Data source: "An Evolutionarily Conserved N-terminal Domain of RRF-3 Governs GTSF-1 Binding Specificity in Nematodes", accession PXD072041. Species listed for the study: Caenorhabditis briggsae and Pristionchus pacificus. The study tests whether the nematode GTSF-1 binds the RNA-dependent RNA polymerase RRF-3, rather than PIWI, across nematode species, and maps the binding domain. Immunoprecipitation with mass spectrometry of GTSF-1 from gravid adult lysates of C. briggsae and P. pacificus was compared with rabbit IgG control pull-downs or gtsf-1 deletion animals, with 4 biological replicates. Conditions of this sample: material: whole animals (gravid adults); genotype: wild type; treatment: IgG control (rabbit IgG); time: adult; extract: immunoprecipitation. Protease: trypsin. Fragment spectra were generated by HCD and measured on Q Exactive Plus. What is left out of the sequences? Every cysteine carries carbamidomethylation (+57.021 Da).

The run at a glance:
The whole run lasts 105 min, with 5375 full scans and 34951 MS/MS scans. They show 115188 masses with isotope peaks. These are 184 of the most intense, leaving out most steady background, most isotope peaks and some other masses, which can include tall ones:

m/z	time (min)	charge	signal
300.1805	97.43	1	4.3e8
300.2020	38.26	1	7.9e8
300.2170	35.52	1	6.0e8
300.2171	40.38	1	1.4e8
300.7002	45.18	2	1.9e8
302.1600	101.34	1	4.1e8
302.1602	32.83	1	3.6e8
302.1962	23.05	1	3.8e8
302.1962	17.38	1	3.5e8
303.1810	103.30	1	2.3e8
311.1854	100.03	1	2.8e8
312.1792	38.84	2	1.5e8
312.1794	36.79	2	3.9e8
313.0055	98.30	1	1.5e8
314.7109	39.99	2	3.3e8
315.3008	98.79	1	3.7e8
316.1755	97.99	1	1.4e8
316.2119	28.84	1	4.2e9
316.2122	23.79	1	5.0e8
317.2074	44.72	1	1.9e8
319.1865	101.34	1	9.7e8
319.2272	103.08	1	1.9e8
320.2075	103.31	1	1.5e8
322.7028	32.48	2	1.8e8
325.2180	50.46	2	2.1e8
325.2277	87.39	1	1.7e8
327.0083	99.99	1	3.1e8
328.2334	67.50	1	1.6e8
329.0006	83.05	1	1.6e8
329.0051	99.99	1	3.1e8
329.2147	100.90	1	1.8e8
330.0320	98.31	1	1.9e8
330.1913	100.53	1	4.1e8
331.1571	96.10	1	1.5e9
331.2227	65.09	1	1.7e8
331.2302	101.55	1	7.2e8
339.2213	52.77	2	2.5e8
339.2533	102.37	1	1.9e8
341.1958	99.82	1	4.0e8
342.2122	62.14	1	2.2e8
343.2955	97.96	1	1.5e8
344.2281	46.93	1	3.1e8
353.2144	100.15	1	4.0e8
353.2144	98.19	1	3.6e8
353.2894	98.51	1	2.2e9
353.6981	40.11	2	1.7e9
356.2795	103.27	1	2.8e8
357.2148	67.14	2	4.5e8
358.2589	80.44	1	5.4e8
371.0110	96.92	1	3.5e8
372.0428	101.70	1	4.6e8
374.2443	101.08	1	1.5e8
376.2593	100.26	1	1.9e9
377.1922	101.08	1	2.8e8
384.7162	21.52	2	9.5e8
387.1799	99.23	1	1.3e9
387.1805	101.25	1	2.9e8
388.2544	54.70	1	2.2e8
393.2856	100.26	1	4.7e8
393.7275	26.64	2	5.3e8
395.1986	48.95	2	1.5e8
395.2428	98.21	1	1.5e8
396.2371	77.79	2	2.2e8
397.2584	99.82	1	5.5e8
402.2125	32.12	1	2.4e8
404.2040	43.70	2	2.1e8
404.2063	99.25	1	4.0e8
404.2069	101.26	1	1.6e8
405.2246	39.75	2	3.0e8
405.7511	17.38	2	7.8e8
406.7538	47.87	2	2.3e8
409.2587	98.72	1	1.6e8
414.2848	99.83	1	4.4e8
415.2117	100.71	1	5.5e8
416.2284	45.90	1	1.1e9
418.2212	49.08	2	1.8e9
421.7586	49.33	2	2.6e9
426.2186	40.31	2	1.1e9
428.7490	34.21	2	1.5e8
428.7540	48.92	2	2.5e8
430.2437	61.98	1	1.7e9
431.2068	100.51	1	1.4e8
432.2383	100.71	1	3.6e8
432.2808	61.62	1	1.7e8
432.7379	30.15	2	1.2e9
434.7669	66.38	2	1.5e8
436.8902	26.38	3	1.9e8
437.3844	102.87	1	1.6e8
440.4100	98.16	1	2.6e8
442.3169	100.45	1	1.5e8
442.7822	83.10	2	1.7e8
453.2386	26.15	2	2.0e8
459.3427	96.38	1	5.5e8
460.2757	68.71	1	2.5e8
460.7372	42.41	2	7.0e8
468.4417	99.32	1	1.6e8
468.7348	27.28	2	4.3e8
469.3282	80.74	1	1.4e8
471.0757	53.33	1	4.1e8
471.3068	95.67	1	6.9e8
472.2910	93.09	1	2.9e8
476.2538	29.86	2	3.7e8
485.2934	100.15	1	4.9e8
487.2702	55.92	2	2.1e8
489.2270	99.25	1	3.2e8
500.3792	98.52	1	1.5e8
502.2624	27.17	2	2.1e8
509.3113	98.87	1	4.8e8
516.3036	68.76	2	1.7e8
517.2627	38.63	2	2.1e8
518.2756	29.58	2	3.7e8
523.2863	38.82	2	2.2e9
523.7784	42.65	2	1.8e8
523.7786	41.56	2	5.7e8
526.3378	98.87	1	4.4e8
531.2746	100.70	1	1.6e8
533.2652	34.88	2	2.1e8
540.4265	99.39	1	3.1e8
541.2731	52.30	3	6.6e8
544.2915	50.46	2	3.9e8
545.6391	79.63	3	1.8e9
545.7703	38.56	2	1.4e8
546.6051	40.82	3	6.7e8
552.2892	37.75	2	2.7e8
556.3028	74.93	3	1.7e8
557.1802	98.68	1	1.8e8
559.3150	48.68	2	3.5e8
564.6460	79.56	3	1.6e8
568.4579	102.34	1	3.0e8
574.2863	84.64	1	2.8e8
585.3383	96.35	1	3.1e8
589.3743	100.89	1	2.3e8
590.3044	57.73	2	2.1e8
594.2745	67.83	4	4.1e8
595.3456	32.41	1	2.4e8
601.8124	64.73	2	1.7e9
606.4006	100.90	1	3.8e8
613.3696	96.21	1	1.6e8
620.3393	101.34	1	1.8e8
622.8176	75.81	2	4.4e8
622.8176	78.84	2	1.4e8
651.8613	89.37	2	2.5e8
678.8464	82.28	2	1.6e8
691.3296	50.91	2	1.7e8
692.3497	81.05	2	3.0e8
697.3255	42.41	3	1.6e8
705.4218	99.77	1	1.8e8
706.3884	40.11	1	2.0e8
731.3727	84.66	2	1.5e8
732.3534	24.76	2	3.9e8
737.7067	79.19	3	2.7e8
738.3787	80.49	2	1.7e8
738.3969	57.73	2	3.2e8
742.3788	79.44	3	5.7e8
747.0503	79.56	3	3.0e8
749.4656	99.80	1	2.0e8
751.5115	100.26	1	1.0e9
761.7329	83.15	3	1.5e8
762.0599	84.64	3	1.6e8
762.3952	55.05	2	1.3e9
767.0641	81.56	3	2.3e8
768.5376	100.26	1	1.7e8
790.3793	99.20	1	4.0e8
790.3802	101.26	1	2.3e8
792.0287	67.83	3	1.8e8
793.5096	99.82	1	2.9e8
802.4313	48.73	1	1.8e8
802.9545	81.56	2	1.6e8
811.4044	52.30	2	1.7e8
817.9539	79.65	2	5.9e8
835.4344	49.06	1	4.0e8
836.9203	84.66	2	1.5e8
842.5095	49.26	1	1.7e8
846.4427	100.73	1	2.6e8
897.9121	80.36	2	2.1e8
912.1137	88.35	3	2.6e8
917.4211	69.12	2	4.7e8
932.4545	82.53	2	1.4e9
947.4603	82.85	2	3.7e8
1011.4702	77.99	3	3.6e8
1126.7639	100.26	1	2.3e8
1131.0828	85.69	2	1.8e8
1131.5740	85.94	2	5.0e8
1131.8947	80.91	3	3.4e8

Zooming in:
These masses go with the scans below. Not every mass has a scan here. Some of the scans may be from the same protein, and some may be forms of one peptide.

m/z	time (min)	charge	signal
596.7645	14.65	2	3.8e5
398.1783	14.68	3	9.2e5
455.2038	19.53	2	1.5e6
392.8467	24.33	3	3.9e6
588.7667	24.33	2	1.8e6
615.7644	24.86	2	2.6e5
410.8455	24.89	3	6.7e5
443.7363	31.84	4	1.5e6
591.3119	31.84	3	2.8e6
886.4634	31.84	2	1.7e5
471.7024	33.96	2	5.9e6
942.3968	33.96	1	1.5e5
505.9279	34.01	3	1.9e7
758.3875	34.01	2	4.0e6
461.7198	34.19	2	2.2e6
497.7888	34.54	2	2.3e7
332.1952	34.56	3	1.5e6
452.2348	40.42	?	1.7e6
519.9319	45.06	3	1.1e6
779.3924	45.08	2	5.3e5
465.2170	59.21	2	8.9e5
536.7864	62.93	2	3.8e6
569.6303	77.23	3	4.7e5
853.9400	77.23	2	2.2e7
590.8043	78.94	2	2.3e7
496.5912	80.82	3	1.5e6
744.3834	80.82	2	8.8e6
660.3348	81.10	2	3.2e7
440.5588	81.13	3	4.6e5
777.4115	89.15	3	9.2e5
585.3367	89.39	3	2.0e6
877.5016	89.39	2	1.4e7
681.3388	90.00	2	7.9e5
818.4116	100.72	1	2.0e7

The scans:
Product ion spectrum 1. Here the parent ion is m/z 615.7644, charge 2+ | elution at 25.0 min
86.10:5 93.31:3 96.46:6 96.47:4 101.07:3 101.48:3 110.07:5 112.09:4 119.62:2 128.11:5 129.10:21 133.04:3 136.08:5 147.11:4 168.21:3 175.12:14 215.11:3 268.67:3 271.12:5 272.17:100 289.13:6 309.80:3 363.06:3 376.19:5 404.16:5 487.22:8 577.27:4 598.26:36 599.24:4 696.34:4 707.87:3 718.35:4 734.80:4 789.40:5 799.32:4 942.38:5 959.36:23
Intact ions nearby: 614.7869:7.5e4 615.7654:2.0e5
Potential peptides:
1) CKDGYYGDPR 0.90
Ion assignments: 112.09 R-NH3 immonium | 133.04 a1 | 136.08 Y immonium | 175.12 y1 | 271.12 b2-H2O | 272.17 y2 | 289.13 b2 | 404.16 b3 | 959.36 b8

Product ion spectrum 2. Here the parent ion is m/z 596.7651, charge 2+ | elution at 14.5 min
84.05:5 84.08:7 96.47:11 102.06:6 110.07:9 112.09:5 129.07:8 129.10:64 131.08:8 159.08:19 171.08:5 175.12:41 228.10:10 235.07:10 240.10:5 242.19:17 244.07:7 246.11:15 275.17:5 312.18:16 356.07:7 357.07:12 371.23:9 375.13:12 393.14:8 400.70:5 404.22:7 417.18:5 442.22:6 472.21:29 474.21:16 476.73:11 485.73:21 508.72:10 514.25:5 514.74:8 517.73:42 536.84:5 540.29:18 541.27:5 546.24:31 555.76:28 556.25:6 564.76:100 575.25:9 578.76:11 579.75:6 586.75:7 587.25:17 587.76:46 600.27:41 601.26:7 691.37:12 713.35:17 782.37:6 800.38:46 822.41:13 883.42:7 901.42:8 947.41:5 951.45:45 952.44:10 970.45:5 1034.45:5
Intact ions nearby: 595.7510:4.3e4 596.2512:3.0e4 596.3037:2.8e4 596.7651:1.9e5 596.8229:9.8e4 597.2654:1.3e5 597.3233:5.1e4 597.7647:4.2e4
Potential peptides:
1) TGSM[Oxidation]SLQCHR 0.99
Ion assignments: 84.05 Q-NH3 immonium | 110.07 H immonium | 112.09 R-NH3 immonium | 131.08 a2 | 159.08 b2 | 175.12 y1 | 228.10 b3-H2O | 235.07 int. SM[Oxidation] | 246.11 b3 | 312.18 y2 | 375.13 b4-H2O | 393.14 b4 | 400.70 y6 2+ | 442.22 y7-CH4SO 2+ | 472.21 y3 | 474.21 y7 2+ | 485.73 y8-CH4SO 2+ | 508.72 y8-H2O 2+ | 517.73 y8 2+ | 546.24 y9 2+ | 564.76 p-CH4SO 2+ | 575.25 b6-H2O | 587.76 p-H2O 2+ | 600.27 y4 | 713.35 y5 | 782.37 y6-H2O | 800.38 y6 | 883.42 y7-CH4SO | 970.45 y8-CH4SO | 1034.45 y8

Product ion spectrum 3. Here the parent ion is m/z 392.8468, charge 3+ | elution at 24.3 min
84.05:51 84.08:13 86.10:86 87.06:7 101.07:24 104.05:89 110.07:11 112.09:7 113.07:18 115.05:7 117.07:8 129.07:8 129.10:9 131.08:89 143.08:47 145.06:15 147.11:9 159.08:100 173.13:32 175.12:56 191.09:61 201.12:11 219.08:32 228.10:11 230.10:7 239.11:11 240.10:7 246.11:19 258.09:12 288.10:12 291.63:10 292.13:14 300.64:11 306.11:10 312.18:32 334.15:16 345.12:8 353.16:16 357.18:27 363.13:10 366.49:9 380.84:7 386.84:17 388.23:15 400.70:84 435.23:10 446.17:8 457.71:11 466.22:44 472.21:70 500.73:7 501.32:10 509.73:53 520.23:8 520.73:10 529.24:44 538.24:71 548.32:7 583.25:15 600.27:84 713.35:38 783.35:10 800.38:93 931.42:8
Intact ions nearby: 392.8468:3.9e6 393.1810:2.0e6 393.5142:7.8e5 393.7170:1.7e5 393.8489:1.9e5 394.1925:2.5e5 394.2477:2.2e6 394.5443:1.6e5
Compared with scan 2, the neutral mass is about 16.00 Da lighter. Shared peaks include scan 2's b3, y1, y2, y3, y4, y5, y6 and y6 2+. Moved by the same mass, divided by the ion's charge: scan 2's y7 2+ to 466.22, y8 2+ to 509.73, y9 2+ to 538.24.
Potential peptides:
1) TGSMSLQCHR 0.99
Ion assignments: 84.05 Q-NH3 immonium | 86.10 L/I immonium | 101.07 Q immonium | 104.05 M immonium | 110.07 H immonium | 112.09 R-NH3 immonium | 117.07 int. GS-CO | 131.08 a2 | 145.06 int. GS | 159.08 b2 | 173.13 int. SL-CO | 175.12 y1 | 191.09 int. SM-CO | 201.12 int. SL | 219.08 int. SM | 228.10 b3-H2O | 246.11 b3 | 288.10 int. SMS-H2O | 292.13 y4-NH3 2+ | 300.64 y4 2+ | 306.11 int. SMS | 312.18 y2 | 357.18 y5 2+ | 363.13 int. GSMS | 386.84 p-H2O 3+ | 400.70 y6 2+ | 446.17 b5-H2O | 457.71 y7-NH3 2+ | 466.22 y7 2+ | 472.21 y3 | 500.73 y8-H2O 2+ | 509.73 y8 2+ | 529.24 y9-H2O 2+ | 538.24 y9 2+ | 583.25 y4-NH3 | 600.27 y4 | 713.35 y5 | 783.35 y6-NH3 | 800.38 y6 | 931.42 y7

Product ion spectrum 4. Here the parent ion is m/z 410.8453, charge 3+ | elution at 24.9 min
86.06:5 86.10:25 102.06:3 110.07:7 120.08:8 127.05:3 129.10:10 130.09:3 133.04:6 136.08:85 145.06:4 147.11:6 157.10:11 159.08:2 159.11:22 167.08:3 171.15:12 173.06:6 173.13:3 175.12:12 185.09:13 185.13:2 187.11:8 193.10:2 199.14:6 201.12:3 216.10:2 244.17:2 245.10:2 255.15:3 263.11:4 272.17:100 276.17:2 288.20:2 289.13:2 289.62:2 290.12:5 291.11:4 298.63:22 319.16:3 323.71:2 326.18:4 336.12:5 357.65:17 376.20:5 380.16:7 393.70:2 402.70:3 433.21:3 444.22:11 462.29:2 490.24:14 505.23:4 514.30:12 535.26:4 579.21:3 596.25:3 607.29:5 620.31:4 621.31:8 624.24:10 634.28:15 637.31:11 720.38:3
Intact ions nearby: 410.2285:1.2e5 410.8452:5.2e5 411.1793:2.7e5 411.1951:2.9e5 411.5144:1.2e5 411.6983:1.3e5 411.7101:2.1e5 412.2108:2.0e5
The same neutral mass as scan 1, in a different charge state and at about the same time. The peaks in common include that scan's b2, y1 and y2.
Potential peptides:
1) CKDGYYGDPR 0.98
Ion assignments: 133.04 a1 | 136.08 Y immonium | 145.06 int. DG-CO | 173.06 int. DG | 175.12 y1 | 255.15 y2-NH3 | 272.17 y2 | 289.13 b2 | 336.12 int. DGY | 444.22 y4 | 596.25 a5 | 607.29 y5 | 624.24 b5

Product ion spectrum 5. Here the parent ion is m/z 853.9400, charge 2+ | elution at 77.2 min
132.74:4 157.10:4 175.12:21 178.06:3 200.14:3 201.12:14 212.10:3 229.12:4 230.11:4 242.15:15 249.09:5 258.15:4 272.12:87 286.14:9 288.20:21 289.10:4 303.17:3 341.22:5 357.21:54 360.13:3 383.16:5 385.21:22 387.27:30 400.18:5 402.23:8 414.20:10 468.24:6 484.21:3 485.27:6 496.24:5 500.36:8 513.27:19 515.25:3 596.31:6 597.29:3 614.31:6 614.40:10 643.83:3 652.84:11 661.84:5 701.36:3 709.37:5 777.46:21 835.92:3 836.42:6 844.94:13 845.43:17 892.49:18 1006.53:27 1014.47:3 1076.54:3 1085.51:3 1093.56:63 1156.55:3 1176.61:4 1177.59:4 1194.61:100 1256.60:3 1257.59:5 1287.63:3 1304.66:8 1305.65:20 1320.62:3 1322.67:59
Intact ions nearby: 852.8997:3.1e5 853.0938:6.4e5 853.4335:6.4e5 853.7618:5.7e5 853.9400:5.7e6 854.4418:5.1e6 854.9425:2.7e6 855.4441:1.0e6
Potential peptides:
1) VGDIQTSNDYNIVLR 0.99
Ion assignments: 157.10 b2 | 175.12 y1 | 201.12 int. DI-CO | 212.10 int. QT-H2O | 229.12 int. DI | 230.11 int. QT | 242.15 int. IQ | 272.12 b3 | 286.14 int. GDI | 288.20 y2 | 357.21 a4 | 385.21 b4 | 387.27 y3 | 414.20 int. GDIQ | 485.27 a5 | 496.24 b5-NH3 | 500.36 y4 | 513.27 b5 | 596.31 b6-H2O | 597.29 b6-NH3 | 614.31 b6 | 614.40 y5 | 652.84 y11-H2O 2+ | 661.84 y11 2+ | 709.37 y12-H2O 2+ | 777.46 y6 | 844.94 p-H2O 2+ | 845.43 p-NH3 2+ | 892.49 y7 | 1006.53 y8 | 1076.54 y9-NH3 | 1093.56 y9 | 1176.61 y10-H2O | 1177.59 y10-NH3 | 1194.61 y10 | 1304.66 y11-H2O | 1305.65 y11-NH3 | 1320.62 b12 | 1322.67 y11

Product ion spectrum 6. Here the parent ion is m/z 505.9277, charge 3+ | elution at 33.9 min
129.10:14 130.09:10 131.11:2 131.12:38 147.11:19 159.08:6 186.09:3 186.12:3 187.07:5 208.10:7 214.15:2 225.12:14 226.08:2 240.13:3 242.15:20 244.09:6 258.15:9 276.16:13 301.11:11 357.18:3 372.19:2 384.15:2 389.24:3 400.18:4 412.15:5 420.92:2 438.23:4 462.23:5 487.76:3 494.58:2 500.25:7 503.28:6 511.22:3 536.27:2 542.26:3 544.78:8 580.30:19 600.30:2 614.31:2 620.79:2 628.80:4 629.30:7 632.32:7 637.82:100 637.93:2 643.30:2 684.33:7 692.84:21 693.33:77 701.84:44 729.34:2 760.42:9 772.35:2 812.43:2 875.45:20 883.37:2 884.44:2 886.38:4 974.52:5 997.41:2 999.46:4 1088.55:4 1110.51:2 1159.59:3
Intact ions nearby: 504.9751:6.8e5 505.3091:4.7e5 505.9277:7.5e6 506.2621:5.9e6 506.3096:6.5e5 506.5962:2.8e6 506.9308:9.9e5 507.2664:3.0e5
Potential peptides:
1) LQDANVDKENIEK 0.99
Ion assignments: 129.10 y1-H2O | 130.09 y1-NH3 | 147.11 y1 | 159.08 int. DA-CO | 186.09 int. AN | 187.07 int. DA | 214.15 a2 | 225.12 b2-NH3 | 242.15 b2 | 244.09 int. QD | 258.15 y2-H2O | 276.16 y2 | 301.11 int. DAN | 357.18 b3 | 372.19 int. KEN | 389.24 y3 | 400.18 int. DANV | 438.23 y7 2+ | 487.76 y8 2+ | 500.25 p-NH3 3+ | 503.28 y4 | 536.27 y9-NH3 2+ | 542.26 b5 | 544.78 y9 2+ | 580.30 y10 2+ | 614.31 y5-H2O | 629.30 y11-NH3 2+ | 632.32 y5 | 637.82 y11 2+ | 692.84 y12-H2O 2+ | 693.33 y12-NH3 2+ | 701.84 y12 2+ | 760.42 y6 | 875.45 y7 | 884.44 b8 | 974.52 y8 | 1088.55 y9 | 1110.51 b10-NH3

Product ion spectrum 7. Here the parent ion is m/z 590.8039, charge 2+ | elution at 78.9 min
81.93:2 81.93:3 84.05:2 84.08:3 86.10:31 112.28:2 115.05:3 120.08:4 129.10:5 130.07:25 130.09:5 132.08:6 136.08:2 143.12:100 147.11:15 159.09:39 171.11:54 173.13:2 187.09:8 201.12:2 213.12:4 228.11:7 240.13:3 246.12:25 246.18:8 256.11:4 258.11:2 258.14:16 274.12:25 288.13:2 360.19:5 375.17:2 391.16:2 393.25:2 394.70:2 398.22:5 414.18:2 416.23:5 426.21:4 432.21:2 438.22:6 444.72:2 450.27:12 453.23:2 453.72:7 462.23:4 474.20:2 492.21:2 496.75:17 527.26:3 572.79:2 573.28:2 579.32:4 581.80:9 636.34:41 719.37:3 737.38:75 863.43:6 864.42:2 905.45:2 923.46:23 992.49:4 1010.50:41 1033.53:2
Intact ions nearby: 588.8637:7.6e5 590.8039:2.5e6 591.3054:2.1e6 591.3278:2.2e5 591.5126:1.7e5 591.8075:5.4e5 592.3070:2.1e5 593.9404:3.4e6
Potential peptides:
1) GLSWTGEGFVK 0.99
Ion assignments: 84.05 E-H2O immonium | 84.08 K-NH3 immonium | 86.10 L/I immonium | 120.08 F immonium | 129.10 y1-H2O | 130.09 y1-NH3 | 143.12 a2 | 147.11 y1 | 159.09 W immonium | 171.11 b2 | 173.13 int. LS-CO | 201.12 int. LS | 240.13 b3-H2O | 246.12 int. SW-CO | 246.18 y2 | 256.11 int. SW-H2O | 258.14 b3 | 274.12 int. SW | 288.13 int. WT | 360.19 y7-H2O 2+ | 375.17 int. SWT | 391.16 int. GEGF | 393.25 y3 | 426.21 b4-H2O | 450.27 y4 | 453.23 y8-H2O 2+ | 453.72 y8-NH3 2+ | 462.23 y8 2+ | 474.20 int. WTGE | 496.75 y9-H2O 2+ | 527.26 b5-H2O | 579.32 y5 | 581.80 p-H2O 2+ | 636.34 y6 | 719.37 y7-H2O | 737.38 y7 | 905.45 y8-H2O | 923.46 y8 | 992.49 y9-H2O | 1010.50 y9

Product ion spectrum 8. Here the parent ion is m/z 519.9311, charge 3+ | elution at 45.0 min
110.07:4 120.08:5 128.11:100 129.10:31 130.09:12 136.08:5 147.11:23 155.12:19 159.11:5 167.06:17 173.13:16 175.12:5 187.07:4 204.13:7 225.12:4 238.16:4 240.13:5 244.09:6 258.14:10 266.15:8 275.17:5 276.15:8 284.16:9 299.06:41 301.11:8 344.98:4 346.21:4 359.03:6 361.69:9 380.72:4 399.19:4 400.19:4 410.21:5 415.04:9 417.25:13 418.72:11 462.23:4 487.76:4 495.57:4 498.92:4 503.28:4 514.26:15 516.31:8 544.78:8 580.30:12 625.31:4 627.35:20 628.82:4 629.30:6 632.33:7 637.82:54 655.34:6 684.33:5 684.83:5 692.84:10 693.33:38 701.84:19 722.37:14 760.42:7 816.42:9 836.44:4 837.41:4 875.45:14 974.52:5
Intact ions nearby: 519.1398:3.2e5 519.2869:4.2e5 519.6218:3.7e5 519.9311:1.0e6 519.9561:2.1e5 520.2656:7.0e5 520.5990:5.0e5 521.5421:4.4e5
Relative to scan 6, this peptide measures about 42.01 Da heavier. Shared peaks include scan 6's y6, y7, y8, y8 2+, y9 2+, y10 2+, y11 2+ and y12 2+. Shifted by that mass: that scan's b2 to 284.16, b3 to 399.19.
Potential peptides:
1) [Acetyl]-LQDANVDKENIEK 0.85
2) anything else 0.15
Ion assignments: 128.11 a1 | 129.10 y1-H2O | 130.09 y1-NH3 | 147.11 y1 | 187.07 int. DA | 244.09 int. QD | 258.14 y2-H2O | 266.15 b2-H2O | 276.15 y2 | 284.16 b2 | 301.11 int. DAN | 380.72 y6 2+ | 399.19 b3 | 400.19 int. DANV | 487.76 y8 2+ | 503.28 y4 | 514.26 p-NH3 3+ | 544.78 y9 2+ | 580.30 y10 2+ | 629.30 y11-NH3 2+ | 632.33 y5 | 637.82 y11 2+ | 692.84 y12-H2O 2+ | 693.33 y12-NH3 2+ | 701.84 y12 2+ | 760.42 y6 | 875.45 y7 | 974.52 y8

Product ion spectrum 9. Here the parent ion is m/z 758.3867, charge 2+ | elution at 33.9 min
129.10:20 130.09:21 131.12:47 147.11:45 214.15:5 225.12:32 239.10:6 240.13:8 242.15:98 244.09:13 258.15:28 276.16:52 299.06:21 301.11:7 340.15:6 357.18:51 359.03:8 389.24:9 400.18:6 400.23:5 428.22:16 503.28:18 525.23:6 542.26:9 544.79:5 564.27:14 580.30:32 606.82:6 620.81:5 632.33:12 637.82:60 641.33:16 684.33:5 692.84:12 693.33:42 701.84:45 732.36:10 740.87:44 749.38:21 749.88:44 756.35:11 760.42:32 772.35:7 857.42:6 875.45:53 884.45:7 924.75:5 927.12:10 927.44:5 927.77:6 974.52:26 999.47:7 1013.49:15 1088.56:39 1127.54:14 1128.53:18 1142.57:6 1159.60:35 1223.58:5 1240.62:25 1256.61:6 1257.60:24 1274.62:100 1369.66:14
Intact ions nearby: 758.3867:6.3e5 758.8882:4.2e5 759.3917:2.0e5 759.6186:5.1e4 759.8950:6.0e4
Same neutral mass as scan 6, in a different charge state and at about the same time. Shared peaks include that scan's y6, y7, y8, y9, y9 2+, y10 2+, y11 2+ and y12 2+.
Potential peptides:
1) LQDANVDKENIEK 0.99
Ion assignments: 129.10 y1-H2O | 130.09 y1-NH3 | 147.11 y1 | 214.15 a2 | 225.12 b2-NH3 | 242.15 b2 | 244.09 int. QD | 258.15 y2-H2O | 276.16 y2 | 301.11 int. DAN | 340.15 b3-NH3 | 357.18 b3 | 389.24 y3 | 428.22 b4 | 503.28 y4 | 525.23 b5-NH3 | 542.26 b5 | 544.79 y9 2+ | 564.27 b10 2+ | 580.30 y10 2+ | 620.81 b11 2+ | 632.33 y5 | 637.82 y11 2+ | 641.33 b6 | 692.84 y12-H2O 2+ | 693.33 y12-NH3 2+ | 701.84 y12 2+ | 749.38 p-H2O 2+ | 749.88 p-NH3 2+ | 756.35 b7 | 760.42 y6 | 875.45 y7 | 884.45 b8 | 974.52 y8 | 1013.49 b9 | 1088.56 y9 | 1127.54 b10 | 1142.57 y10-NH3 | 1159.60 y10 | 1240.62 b11 | 1256.61 y11-H2O | 1257.60 y11-NH3 | 1274.62 y11 | 1369.66 b12

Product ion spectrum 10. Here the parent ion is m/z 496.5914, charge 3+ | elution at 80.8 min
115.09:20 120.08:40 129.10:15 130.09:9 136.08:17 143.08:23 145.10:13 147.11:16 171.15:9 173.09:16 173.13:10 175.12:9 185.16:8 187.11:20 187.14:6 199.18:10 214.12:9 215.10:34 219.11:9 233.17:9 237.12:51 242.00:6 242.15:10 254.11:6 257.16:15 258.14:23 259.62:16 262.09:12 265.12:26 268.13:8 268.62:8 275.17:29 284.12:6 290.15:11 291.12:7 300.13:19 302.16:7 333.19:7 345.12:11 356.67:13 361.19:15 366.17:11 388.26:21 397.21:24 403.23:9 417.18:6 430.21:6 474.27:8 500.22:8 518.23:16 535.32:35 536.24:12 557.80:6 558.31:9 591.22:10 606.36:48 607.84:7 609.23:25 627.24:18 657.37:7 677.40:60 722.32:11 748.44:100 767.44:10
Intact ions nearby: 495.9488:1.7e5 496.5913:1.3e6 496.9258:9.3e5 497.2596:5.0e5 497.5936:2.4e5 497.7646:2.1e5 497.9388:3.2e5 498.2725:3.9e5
Potential peptides:
1) TYTCTIAAAFIQK 0.99
Ion assignments: 115.09 int. AA-CO | 120.08 F immonium | 129.10 y1-H2O | 130.09 y1-NH3 | 136.08 Y immonium | 143.08 int. AA | 147.11 y1 | 214.12 int. AAA | 219.11 int. AF | 237.12 a2 | 242.15 int. IQ | 257.16 y2-H2O | 258.14 y2-NH3 | 262.09 int. TC | 265.12 b2 | 275.17 y2 | 290.15 int. AAF | 361.19 int. AAAF | 366.17 b3 | 388.26 y3 | 403.23 int. AAFI | 535.32 y4 | 606.36 y5 | 609.23 b5-H2O | 627.24 b5 | 677.40 y6 | 722.32 b6-H2O | 748.44 y7

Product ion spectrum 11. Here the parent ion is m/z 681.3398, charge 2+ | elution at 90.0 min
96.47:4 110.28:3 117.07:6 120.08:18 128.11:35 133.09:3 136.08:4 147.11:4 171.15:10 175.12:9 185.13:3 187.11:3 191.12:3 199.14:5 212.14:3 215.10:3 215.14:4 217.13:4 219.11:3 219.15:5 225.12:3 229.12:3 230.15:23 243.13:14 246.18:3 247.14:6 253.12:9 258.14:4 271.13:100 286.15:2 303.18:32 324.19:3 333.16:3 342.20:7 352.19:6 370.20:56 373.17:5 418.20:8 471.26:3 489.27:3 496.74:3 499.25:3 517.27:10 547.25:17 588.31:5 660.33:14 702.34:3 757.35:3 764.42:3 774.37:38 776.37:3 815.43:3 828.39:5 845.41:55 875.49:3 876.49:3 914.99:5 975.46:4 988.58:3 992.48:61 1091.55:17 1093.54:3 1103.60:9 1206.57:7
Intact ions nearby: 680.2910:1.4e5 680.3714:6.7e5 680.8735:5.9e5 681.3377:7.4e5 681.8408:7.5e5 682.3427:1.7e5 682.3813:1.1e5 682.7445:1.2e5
Potential peptides:
1) [Acetyl]-LDVFANLEDQR 0.85
2) anything else 0.15
Ion assignments: 120.08 F immonium | 128.11 a1 | 175.12 y1 | 187.11 int. DV-CO | 191.12 int. FA-CO | 215.10 int. DV | 219.11 int. FA | 219.15 int. VF-CO | 243.13 a2 | 247.14 int. VF | 253.12 b2-H2O | 271.13 b2 | 286.15 y2-NH3 | 303.18 y2 | 333.16 int. FAN | 342.20 a3 | 352.19 b3-H2O | 370.20 b3 | 418.20 y3 | 489.27 a4 | 496.74 y8 2+ | 499.25 b4-H2O | 517.27 b4 | 547.25 y4 | 588.31 b5 | 660.33 y5 | 702.34 b6 | 757.35 y6-NH3 | 774.37 y6 | 815.43 b7 | 828.39 y7-NH3 | 845.41 y7 | 975.46 y8-NH3 | 992.48 y8 | 1091.55 y9 | 1206.57 y10

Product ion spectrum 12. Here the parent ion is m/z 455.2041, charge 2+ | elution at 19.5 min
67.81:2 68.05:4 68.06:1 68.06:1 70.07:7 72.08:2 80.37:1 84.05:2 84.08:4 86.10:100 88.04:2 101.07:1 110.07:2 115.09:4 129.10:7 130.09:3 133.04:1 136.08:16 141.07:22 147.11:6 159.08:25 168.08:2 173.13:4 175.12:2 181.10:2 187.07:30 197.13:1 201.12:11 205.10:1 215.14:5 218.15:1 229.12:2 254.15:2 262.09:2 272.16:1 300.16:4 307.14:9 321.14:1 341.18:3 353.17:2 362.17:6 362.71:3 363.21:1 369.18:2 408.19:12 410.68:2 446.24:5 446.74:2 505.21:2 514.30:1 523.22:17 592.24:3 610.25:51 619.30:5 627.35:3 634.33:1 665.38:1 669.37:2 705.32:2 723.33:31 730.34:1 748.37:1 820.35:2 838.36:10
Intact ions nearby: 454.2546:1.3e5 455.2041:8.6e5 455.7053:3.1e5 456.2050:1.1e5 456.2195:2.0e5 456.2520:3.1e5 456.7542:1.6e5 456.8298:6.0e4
Potential peptides:
1) ADLSDTCK 0.99
Ion assignments: 84.08 K-NH3 immonium | 86.10 L/I immonium | 88.04 D immonium | 129.10 y1-H2O | 130.09 y1-NH3 | 133.04 C(cam) immonium | 147.11 y1 | 159.08 a2 | 173.13 int. LS-CO | 187.07 b2 | 201.12 int. LS | 229.12 int. DL | 262.09 int. TC | 272.16 a3 | 300.16 b3 | 307.14 y2 | 353.17 y6-H2O 2+ | 362.17 y6 2+ | 369.18 b4-H2O | 408.19 y3 | 410.68 y7-H2O 2+ | 505.21 y4-H2O | 523.22 y4 | 592.24 y5-H2O | 610.25 y5 | 705.32 y6-H2O | 723.33 y6 | 820.35 y7-H2O | 838.36 y7

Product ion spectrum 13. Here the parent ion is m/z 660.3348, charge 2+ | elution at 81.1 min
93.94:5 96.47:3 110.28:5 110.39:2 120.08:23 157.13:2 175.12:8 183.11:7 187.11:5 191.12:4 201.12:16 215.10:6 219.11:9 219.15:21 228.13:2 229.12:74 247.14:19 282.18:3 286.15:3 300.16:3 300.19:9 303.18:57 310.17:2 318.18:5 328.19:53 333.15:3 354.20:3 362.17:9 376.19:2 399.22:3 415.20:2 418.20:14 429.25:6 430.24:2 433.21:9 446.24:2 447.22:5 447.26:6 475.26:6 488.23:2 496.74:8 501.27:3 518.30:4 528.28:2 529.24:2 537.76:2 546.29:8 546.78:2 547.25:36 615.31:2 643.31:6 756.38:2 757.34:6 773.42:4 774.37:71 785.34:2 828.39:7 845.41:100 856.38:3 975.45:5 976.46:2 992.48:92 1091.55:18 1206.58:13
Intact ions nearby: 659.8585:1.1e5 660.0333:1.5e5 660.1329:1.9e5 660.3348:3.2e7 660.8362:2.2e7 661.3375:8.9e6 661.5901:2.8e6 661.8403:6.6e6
Against scan 11, the neutral mass is about 42.01 Da lighter. Recurring here: that scan's y3, y4, y6, y7, y8, y8 2+, y9 and y10. Shifted by that mass: that scan's b2 to 229.12, b3 to 328.19, b4 to 475.26, b5 to 546.29, b7 to 773.42.
Potential peptides:
1) LDVFANLEDQR 0.99
Ion assignments: 120.08 F immonium | 175.12 y1 | 187.11 int. DV-CO | 191.12 int. FA-CO | 201.12 a2 | 215.10 int. DV | 219.11 int. FA | 219.15 int. VF-CO | 228.13 int. NL | 229.12 b2 | 247.14 int. VF | 286.15 y2-NH3 | 300.19 a3 | 303.18 y2 | 310.17 b3-H2O | 318.18 int. VFA | 328.19 b3 | 333.15 int. FAN | 362.17 int. DVF | 418.20 y3 | 433.21 int. DVFA | 446.24 int. FANL | 447.26 a4 | 475.26 b4 | 488.23 y8-NH3 2+ | 496.74 y8 2+ | 518.30 a5 | 528.28 b5-H2O | 529.24 y4-H2O | 537.76 y9-NH3 2+ | 546.29 b5 | 547.25 y4 | 643.31 b6-NH3 | 757.34 y6-NH3 | 773.42 b7 | 774.37 y6 | 828.39 y7-NH3 | 845.41 y7 | 975.45 y8-NH3 | 992.48 y8 | 1091.55 y9 | 1206.58 y10

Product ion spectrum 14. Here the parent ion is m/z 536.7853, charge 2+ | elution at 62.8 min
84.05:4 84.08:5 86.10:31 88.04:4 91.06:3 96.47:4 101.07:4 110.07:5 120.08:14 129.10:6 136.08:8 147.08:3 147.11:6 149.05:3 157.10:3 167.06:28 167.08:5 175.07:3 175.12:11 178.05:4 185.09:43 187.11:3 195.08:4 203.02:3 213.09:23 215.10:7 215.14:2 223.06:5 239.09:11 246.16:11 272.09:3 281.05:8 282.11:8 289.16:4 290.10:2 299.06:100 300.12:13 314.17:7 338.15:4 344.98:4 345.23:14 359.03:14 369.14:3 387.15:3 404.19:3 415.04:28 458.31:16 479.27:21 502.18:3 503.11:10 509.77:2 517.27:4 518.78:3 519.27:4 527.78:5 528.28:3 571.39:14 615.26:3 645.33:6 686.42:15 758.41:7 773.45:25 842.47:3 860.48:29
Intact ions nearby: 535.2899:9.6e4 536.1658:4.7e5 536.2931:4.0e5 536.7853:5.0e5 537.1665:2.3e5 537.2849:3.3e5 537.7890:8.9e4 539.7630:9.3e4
Potential peptides:
1) DPSSDLLVAR 0.99
Ion assignments: 86.10 L/I immonium | 88.04 a1 | 147.08 int. SS-CO | 175.07 int. SS | 175.12 y1 | 185.09 a2 | 195.08 b2-H2O | 213.09 b2 | 246.16 y2 | 272.09 int. SSD-H2O | 282.11 b3-H2O | 290.10 int. SSD | 300.12 b3 | 345.23 y3 | 369.14 b4-H2O | 387.15 b4 | 458.31 y4 | 479.27 y9 2+ | 502.18 b5 | 527.78 p-H2O 2+ | 528.28 p-NH3 2+ | 571.39 y5 | 615.26 b6 | 686.42 y6 | 773.45 y7 | 842.47 y8-H2O | 860.48 y8

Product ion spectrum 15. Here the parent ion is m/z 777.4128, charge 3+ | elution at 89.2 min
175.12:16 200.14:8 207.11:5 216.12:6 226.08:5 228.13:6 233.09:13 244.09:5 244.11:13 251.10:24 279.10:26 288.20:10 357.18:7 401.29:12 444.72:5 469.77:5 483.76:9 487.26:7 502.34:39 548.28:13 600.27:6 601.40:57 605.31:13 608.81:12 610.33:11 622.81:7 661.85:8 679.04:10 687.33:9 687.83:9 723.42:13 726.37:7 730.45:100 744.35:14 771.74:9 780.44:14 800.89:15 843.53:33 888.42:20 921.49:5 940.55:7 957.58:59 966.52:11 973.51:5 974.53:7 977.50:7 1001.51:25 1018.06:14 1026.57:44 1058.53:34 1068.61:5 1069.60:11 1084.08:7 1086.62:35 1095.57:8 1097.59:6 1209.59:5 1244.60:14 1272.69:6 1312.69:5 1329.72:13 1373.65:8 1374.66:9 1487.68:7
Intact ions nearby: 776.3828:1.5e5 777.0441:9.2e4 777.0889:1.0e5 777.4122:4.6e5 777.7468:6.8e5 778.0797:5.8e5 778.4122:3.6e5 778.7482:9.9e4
Potential peptides:
1) YDPIRDQIGWENLEVTLIR 0.99
Ion assignments: 175.12 y1 | 200.14 int. NL-CO | 216.12 int. GW-CO | 228.13 int. NL | 244.11 int. GW | 251.10 a2 | 279.10 b2 | 288.20 y2 | 357.18 int. DQI | 401.29 y3 | 444.72 b7 2+ | 502.34 y4 | 601.40 y5 | 610.33 int. PIRDQ | 622.81 b10 2+ | 687.33 b11 2+ | 687.83 b11 2+ iso1 | 723.42 int. PIRDQI | 730.45 y6 | 744.35 b12 2+ | 771.74 p-NH3 3+ | 800.89 b13 2+ | 843.53 y7 | 888.42 b7 | 921.49 y15 2+ | 940.55 y8-NH3 | 957.58 y8 | 973.51 a8 | 1001.51 b8 | 1018.06 y17-NH3 2+ | 1026.57 y17 2+ | 1058.53 b9 | 1068.61 y9-H2O | 1069.60 y9-NH3 | 1084.08 y18 2+ | 1086.62 y9 | 1244.60 b10 | 1272.69 y10 | 1312.69 y11-NH3 | 1329.72 y11 | 1373.65 b11 | 1374.66 b11 iso1 | 1487.68 b12

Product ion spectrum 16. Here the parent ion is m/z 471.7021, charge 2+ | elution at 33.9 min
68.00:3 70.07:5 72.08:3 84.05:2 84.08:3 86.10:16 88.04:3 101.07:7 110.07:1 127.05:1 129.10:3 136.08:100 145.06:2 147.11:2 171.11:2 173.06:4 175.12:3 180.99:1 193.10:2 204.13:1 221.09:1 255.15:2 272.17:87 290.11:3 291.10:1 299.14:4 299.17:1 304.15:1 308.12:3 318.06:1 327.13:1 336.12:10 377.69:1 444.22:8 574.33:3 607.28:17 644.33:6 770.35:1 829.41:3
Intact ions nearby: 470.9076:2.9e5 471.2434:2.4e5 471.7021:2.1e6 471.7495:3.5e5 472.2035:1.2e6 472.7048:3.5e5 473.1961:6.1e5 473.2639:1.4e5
Against scan 4, the neutral mass is about 288.12 Da lighter. The peaks in common include that scan's y1, y2, y4 and y5. Moved by the same mass: that scan's b5 to 336.12 (b3 here).
Potential peptides:
1) DGYYGDPR 0.98
Ion assignments: 70.07 P immonium | 88.04 a1 | 136.08 Y immonium | 145.06 a2 | 173.06 b2 | 175.12 y1 | 193.10 int. GY-CO | 221.09 int. GY | 255.15 y2-NH3 | 272.17 y2 | 299.14 int. YY-CO | 304.15 y5 2+ | 308.12 a3 | 327.13 int. YY | 336.12 b3 | 444.22 y4 | 607.28 y5 | 770.35 y6

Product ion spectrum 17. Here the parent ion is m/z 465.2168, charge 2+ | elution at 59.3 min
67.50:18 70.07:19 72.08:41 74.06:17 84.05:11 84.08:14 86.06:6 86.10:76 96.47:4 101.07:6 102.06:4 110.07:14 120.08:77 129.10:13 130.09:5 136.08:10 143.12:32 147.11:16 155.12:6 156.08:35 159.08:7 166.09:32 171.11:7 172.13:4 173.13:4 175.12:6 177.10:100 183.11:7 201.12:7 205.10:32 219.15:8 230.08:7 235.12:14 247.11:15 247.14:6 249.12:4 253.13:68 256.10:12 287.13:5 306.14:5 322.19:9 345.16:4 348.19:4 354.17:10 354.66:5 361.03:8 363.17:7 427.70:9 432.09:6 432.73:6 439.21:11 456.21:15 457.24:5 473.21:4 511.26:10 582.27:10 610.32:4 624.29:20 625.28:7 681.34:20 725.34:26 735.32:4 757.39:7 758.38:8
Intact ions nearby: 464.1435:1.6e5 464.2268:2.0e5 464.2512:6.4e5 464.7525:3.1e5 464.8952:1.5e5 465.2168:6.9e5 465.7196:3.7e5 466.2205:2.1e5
Potential peptides:
1) GFTGQWPH 0.99
Ion assignments: 70.07 P immonium | 74.06 T immonium | 84.05 Q-NH3 immonium | 101.07 Q immonium | 110.07 H immonium | 120.08 F immonium | 156.08 y1 | 159.08 int. TG | 177.10 a2 | 205.10 b2 | 235.12 y2-H2O | 249.12 int. FT | 253.13 y2 | 287.13 int. TGQ | 306.14 b3 | 345.16 b4-H2O | 354.17 y6-H2O 2+ | 427.70 y7-H2O 2+ | 439.21 y3 | 456.21 p-H2O 2+ | 473.21 b5-H2O | 624.29 y5 | 725.34 y6

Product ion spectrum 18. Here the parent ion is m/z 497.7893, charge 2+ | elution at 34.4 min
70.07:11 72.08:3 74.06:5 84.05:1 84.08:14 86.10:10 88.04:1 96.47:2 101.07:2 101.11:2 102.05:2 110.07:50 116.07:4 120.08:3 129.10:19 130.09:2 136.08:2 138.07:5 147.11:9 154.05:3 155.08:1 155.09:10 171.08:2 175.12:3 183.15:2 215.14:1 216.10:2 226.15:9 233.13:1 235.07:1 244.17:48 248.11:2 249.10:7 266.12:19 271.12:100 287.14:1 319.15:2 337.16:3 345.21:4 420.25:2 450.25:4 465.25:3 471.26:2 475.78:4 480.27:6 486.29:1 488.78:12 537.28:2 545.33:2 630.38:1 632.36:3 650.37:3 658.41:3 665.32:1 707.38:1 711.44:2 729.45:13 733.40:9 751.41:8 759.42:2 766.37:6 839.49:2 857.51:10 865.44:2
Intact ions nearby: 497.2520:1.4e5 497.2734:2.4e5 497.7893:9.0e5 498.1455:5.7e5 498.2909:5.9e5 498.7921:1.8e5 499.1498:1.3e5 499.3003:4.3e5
Potential peptides:
1) HQALSLTPK 0.99
Ion assignments: 70.07 P immonium | 74.06 T immonium | 84.05 Q-NH3 immonium | 84.08 K-NH3 immonium | 86.10 L/I immonium | 101.07 Q immonium | 101.11 K immonium | 110.07 H immonium | 129.10 y1-H2O | 130.09 y1-NH3 | 147.11 y1 | 215.14 int. LT | 226.15 y2-H2O | 244.17 y2 | 248.11 b2-H2O | 249.10 b2-NH3 | 266.12 b2 | 319.15 b3-H2O | 337.16 b3 | 345.21 y3 | 420.25 y8-H2O 2+ | 450.25 b4 | 488.78 p-H2O 2+ | 537.28 b5 | 545.33 y5 | 650.37 b6 | 658.41 y6 | 711.44 y7-H2O | 729.45 y7 | 733.40 b7-H2O | 751.41 b7 | 839.49 y8-H2O | 857.51 y8

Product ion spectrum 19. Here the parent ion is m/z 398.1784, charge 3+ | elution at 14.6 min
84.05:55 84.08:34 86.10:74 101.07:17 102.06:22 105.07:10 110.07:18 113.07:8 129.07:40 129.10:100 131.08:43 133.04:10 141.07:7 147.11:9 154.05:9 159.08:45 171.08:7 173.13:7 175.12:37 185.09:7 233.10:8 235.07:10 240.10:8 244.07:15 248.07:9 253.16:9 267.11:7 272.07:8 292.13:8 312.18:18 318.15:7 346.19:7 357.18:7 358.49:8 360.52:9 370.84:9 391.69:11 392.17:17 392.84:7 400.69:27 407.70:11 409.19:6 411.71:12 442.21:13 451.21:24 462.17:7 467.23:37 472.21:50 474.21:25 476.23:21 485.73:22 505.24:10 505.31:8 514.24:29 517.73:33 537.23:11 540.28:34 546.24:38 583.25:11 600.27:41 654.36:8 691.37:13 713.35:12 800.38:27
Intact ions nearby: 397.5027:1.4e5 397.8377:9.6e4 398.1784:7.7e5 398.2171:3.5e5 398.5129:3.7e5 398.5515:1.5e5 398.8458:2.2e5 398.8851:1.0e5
Same neutral mass as scan 2, in a different charge state and at about the same time. Shared peaks include that scan's y3, y4, y5, y6, y6 2+, y7 2+, y8 2+ and y9 2+.
Potential peptides:
1) TGSM[Oxidation]SLQCHR 0.99
Ion assignments: 84.05 Q-NH3 immonium | 86.10 L/I immonium | 101.07 Q immonium | 110.07 H immonium | 131.08 a2 | 133.04 C(cam) immonium | 141.07 b2-H2O | 159.08 b2 | 175.12 y1 | 235.07 int. SM[Oxidation] | 292.13 y4-NH3 2+ | 312.18 y2 | 357.18 y5 2+ | 391.69 y6-H2O 2+ | 392.17 p-H2O 3+ | 400.69 y6 2+ | 442.21 y7-CH4SO 2+ | 462.17 b5-H2O | 472.21 y3 | 474.21 y7 2+ | 485.73 y8-CH4SO 2+ | 514.24 y9-CH4SO 2+ | 517.73 y8 2+ | 537.23 y9-H2O 2+ | 546.24 y9 2+ | 583.25 y4-NH3 | 600.27 y4 | 713.35 y5 | 800.38 y6

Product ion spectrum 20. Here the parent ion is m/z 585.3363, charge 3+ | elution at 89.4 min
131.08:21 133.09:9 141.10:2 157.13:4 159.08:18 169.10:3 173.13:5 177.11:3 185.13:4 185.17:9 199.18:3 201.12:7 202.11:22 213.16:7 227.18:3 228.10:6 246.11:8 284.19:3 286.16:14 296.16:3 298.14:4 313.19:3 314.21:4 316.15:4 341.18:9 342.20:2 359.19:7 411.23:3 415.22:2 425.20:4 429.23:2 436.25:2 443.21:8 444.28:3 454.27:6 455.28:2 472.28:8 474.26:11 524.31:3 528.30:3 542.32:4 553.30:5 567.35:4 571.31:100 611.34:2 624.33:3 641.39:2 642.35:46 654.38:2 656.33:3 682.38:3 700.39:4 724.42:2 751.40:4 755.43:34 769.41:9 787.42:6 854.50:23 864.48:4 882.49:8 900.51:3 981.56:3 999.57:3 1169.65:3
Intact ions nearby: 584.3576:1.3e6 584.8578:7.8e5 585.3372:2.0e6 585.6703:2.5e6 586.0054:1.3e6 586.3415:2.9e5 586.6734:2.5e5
Potential peptides:
1) SASLLLDSIVLAPPTEK 0.99
Ion assignments: 131.08 a2 | 141.10 int. AP-CO | 157.13 int. LA-CO | 159.08 b2 | 169.10 int. AP | 173.13 int. SL-CO | 185.13 int. LA | 185.17 int. IV-CO | 199.18 int. LL-CO | 201.12 int. SL | 213.16 int. IV | 227.18 int. LL | 228.10 b3-H2O | 246.11 b3 | 286.16 y5 2+ | 296.16 int. PPT | 298.14 int. LDS-H2O | 314.21 int. SLL | 316.15 int. LDS | 341.18 b4-H2O | 342.20 int. LLD | 359.19 b4 | 415.22 int. DSIV | 425.20 int. PPTE | 429.23 int. LLDS | 444.28 a5 | 454.27 b5-H2O | 472.28 b5 | 474.26 y4 | 553.30 y5-H2O | 567.35 b6-H2O | 571.31 y5 | 624.33 y6-H2O | 642.35 y6 | 682.38 b7-H2O | 700.39 b7 | 755.43 y7 | 769.41 b8-H2O | 787.42 b8 | 854.50 y8 | 882.49 b9-H2O | 900.51 b9 | 981.56 b10-H2O | 999.57 b10 | 1169.65 y11

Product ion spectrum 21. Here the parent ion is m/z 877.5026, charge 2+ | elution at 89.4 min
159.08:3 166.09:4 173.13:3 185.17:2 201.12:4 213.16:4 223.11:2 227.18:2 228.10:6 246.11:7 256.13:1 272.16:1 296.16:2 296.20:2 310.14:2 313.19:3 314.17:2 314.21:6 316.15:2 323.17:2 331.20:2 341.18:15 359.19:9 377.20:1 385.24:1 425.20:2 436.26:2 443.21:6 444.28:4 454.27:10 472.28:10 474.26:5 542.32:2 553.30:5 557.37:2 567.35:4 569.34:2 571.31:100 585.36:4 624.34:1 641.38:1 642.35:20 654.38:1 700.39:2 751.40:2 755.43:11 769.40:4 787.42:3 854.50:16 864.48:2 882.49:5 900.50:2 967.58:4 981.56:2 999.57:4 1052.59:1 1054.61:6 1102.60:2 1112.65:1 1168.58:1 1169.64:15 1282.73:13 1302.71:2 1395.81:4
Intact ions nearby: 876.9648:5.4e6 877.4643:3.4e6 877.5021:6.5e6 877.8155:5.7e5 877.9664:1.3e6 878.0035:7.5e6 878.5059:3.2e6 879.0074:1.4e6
The same neutral mass as scan 20, in a different charge state and at about the same time. Recurring here: scan 20's b9, b10, y4, y5, y6, y7, y8 and y11.
Potential peptides:
1) SASLLLDSIVLAPPTEK 0.99
Ion assignments: 159.08 b2 | 173.13 int. SL-CO | 185.17 int. IV-CO | 201.12 int. SL | 213.16 int. IV | 227.18 int. LL | 228.10 b3-H2O | 246.11 b3 | 272.16 int. ASL | 296.16 int. PPT | 296.20 int. SLL-H2O | 314.21 int. SLL | 316.15 int. LDS | 331.20 a4 | 341.18 b4-H2O | 359.19 b4 | 377.20 y3 | 385.24 int. ASLL | 425.20 int. PPTE | 444.28 a5 | 454.27 b5-H2O | 472.28 b5 | 474.26 y4 | 553.30 y5-H2O | 557.37 a6 | 567.35 b6-H2O | 571.31 y5 | 585.36 b6 | 642.35 y6 | 700.39 b7 | 755.43 y7 | 769.40 b8-H2O | 787.42 b8 | 854.50 y8 | 882.49 b9-H2O | 900.50 b9 | 967.58 y9 | 981.56 b10-H2O | 999.57 b10 | 1054.61 y10 | 1112.65 b11 | 1169.64 y11 | 1282.73 y12 | 1395.81 y13

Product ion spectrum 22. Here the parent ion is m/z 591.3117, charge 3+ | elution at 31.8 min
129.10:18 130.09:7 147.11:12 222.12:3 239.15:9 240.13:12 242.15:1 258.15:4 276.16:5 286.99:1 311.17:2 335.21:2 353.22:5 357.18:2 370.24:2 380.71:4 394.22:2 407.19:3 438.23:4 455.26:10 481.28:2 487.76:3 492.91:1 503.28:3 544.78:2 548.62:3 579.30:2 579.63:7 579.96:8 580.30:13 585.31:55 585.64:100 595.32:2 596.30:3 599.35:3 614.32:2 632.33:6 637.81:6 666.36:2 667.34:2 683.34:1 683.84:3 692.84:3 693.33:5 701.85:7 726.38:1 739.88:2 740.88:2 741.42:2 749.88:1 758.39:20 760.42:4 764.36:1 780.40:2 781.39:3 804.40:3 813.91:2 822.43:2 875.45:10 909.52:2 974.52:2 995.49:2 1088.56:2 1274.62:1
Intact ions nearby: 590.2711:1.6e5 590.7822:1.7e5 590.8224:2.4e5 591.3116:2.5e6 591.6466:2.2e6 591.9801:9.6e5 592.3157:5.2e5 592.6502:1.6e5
Compared with scan 6, this peptide measures about 256.15 Da heavier. The peaks in common include scan 6's y7 2+, y8, y8 2+, y9, y9 2+, y10 2+, y11 2+ and y12 2+.
Potential peptides:
1) QKLQDANVDKENIEK 0.99
Ion assignments: 129.10 y1-H2O | 130.09 y1-NH3 | 147.11 y1 | 239.15 b2-H2O | 240.13 b2-NH3 | 242.15 int. LQ | 258.15 y2-H2O | 276.16 y2 | 353.22 b3-NH3 | 357.18 int. LQD | 370.24 b3 | 380.71 y6 2+ | 438.23 y7 2+ | 481.28 b4-NH3 | 487.76 y8 2+ | 503.28 y4 | 544.78 y9 2+ | 548.62 y14 3+ | 580.30 y10 2+ | 585.31 p-H2O 3+ | 585.64 p-NH3 3+ | 595.32 b5-H2O | 596.30 b5-NH3 | 614.32 y5-H2O | 632.33 y5 | 637.81 y11 2+ | 666.36 b6-H2O | 667.34 b6-NH3 | 683.34 b12-H2O 2+ | 683.84 b12-NH3 2+ | 692.84 y12-H2O 2+ | 693.33 y12-NH3 2+ | 701.85 y12 2+ | 739.88 b13-H2O 2+ | 749.88 y13-NH3 2+ | 758.39 y13 2+ | 760.42 y6 | 780.40 b7-H2O | 781.39 b7-NH3 | 804.40 b14-H2O 2+ | 822.43 y14 2+ | 875.45 y7 | 974.52 y8 | 995.49 b9-NH3 | 1088.56 y9 | 1274.62 y11

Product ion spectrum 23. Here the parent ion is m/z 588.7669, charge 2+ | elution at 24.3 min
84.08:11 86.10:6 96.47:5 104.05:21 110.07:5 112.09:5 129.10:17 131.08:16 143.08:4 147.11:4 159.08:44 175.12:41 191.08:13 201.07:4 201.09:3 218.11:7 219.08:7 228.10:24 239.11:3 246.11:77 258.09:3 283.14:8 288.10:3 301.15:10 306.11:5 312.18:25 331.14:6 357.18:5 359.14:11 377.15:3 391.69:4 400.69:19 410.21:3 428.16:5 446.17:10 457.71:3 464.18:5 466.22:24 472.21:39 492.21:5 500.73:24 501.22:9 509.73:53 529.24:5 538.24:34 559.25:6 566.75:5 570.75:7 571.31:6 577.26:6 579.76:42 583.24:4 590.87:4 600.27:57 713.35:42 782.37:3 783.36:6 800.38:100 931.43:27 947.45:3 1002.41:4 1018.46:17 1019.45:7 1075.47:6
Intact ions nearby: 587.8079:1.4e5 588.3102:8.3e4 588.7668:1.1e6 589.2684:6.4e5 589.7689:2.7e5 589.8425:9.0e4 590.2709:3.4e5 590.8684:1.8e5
The same neutral mass as scan 3, at another charge and at about the same time. The peaks in common include that scan's y5, y5 2+, y6, y6 2+, y7, y7 2+, y8 2+ and y9 2+.
Potential peptides:
1) TGSMSLQCHR 0.99
Ion assignments: 86.10 L/I immonium | 104.05 M immonium | 110.07 H immonium | 112.09 R-NH3 immonium | 131.08 a2 | 159.08 b2 | 175.12 y1 | 191.08 int. SM-CO | 201.07 int. SM-H2O | 218.11 a3 | 219.08 int. SM | 228.10 b3-H2O | 246.11 b3 | 288.10 int. SMS-H2O | 306.11 int. SMS | 312.18 y2 | 357.18 y5 2+ | 359.14 b4-H2O | 377.15 b4 | 391.69 y6-H2O 2+ | 400.69 y6 2+ | 446.17 b5-H2O | 464.18 b5 | 466.22 y7 2+ | 472.21 y3 | 500.73 y8-H2O 2+ | 501.22 y8-NH3 2+ | 509.73 y8 2+ | 529.24 y9-H2O 2+ | 538.24 y9 2+ | 559.25 b6-H2O | 577.26 b6 | 579.76 p-H2O 2+ | 583.24 y4-NH3 | 600.27 y4 | 713.35 y5 | 782.37 y6-H2O | 783.36 y6-NH3 | 800.38 y6 | 931.43 y7 | 1002.41 b9 | 1018.46 y8 | 1075.47 y9

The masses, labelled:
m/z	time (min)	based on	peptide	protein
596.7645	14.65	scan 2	TGSM[Oxidation]SLQCHR	Lam-1 (A0A2A6CB13)
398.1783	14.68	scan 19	TGSM[Oxidation]SLQCHR	Lam-1 (A0A2A6CB13)
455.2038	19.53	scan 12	ADLSDTCK	Lam-1 (A0A2A6CB13)
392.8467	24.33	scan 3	TGSMSLQCHR	Lam-1 (A0A2A6CB13)
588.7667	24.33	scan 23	TGSMSLQCHR	Lam-1 (A0A2A6CB13)
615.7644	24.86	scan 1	CKDGYYGDPR	Lam-1 (A0A2A6CB13)
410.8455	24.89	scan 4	CKDGYYGDPR	Lam-1 (A0A2A6CB13)
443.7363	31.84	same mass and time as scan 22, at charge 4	QKLQDANVDKENIEK	Lam-1 (A0A2A6CB13)
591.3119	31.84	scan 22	QKLQDANVDKENIEK	Lam-1 (A0A2A6CB13)
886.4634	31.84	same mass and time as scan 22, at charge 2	QKLQDANVDKENIEK	Lam-1 (A0A2A6CB13)
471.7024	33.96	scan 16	DGYYGDPR	Lam-1 (A0A2A6CB13)
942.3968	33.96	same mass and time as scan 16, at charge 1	DGYYGDPR	Lam-1 (A0A2A6CB13)
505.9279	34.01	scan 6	LQDANVDKENIEK	Lam-1 (A0A2A6CB13)
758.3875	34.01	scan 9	LQDANVDKENIEK	Lam-1 (A0A2A6CB13)
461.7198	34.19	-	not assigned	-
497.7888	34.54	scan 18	HQALSLTPK	Lam-1 (A0A2A6CB13)
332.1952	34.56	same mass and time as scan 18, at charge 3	HQALSLTPK	Lam-1 (A0A2A6CB13)
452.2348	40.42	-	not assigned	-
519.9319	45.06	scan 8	[Acetyl]-LQDANVDKENIEK	Lam-1 (A0A2A6CB13)
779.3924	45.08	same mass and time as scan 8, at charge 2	[Acetyl]-LQDANVDKENIEK	Lam-1 (A0A2A6CB13)
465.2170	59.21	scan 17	GFTGQWPH	Lam-1 (A0A2A6CB13)
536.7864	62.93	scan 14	DPSSDLLVAR	Lam-1 (A0A2A6CB13)
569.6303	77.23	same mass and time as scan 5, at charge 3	VGDIQTSNDYNIVLR	Lam-1 (A0A2A6CB13)
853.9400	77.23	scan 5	VGDIQTSNDYNIVLR	Lam-1 (A0A2A6CB13)
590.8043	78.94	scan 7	GLSWTGEGFVK	Lam-1 (A0A2A6CB13)
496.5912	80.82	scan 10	TYTCTIAAAFIQK	Lam-1 (A0A2A6CB13)
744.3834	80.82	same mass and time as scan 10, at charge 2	TYTCTIAAAFIQK	Lam-1 (A0A2A6CB13)
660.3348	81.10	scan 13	LDVFANLEDQR	Lam-1 (A0A2A6CB13)
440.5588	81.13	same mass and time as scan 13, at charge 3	LDVFANLEDQR	Lam-1 (A0A2A6CB13)
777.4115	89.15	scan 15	YDPIRDQIGWENLEVTLIR	Lam-1 (A0A2A6CB13)
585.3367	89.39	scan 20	SASLLLDSIVLAPPTEK	Lam-1 (A0A2A6CB13)
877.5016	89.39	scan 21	SASLLLDSIVLAPPTEK	Lam-1 (A0A2A6CB13)
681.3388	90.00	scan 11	[Acetyl]-LDVFANLEDQR	Lam-1 (A0A2A6CB13)
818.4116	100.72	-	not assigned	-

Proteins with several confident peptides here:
- Scans 1, 2, 3, 4, 5, 6, 7, 8, 9, 10, 11, 12, 13, 14, 15, 16, 17, 18, 19, 20, 21, 22 and 23: 15 peptides of Lam-1 (WBGene00098403, A0A2A6CB13, Pristionchus pacificus). These scans cover residues 522-532, 543-576, 590-599, 638-665, 680-709, 839-848, 1082-1091, 1113-1120 and 1177-1191 of its 2054 residues.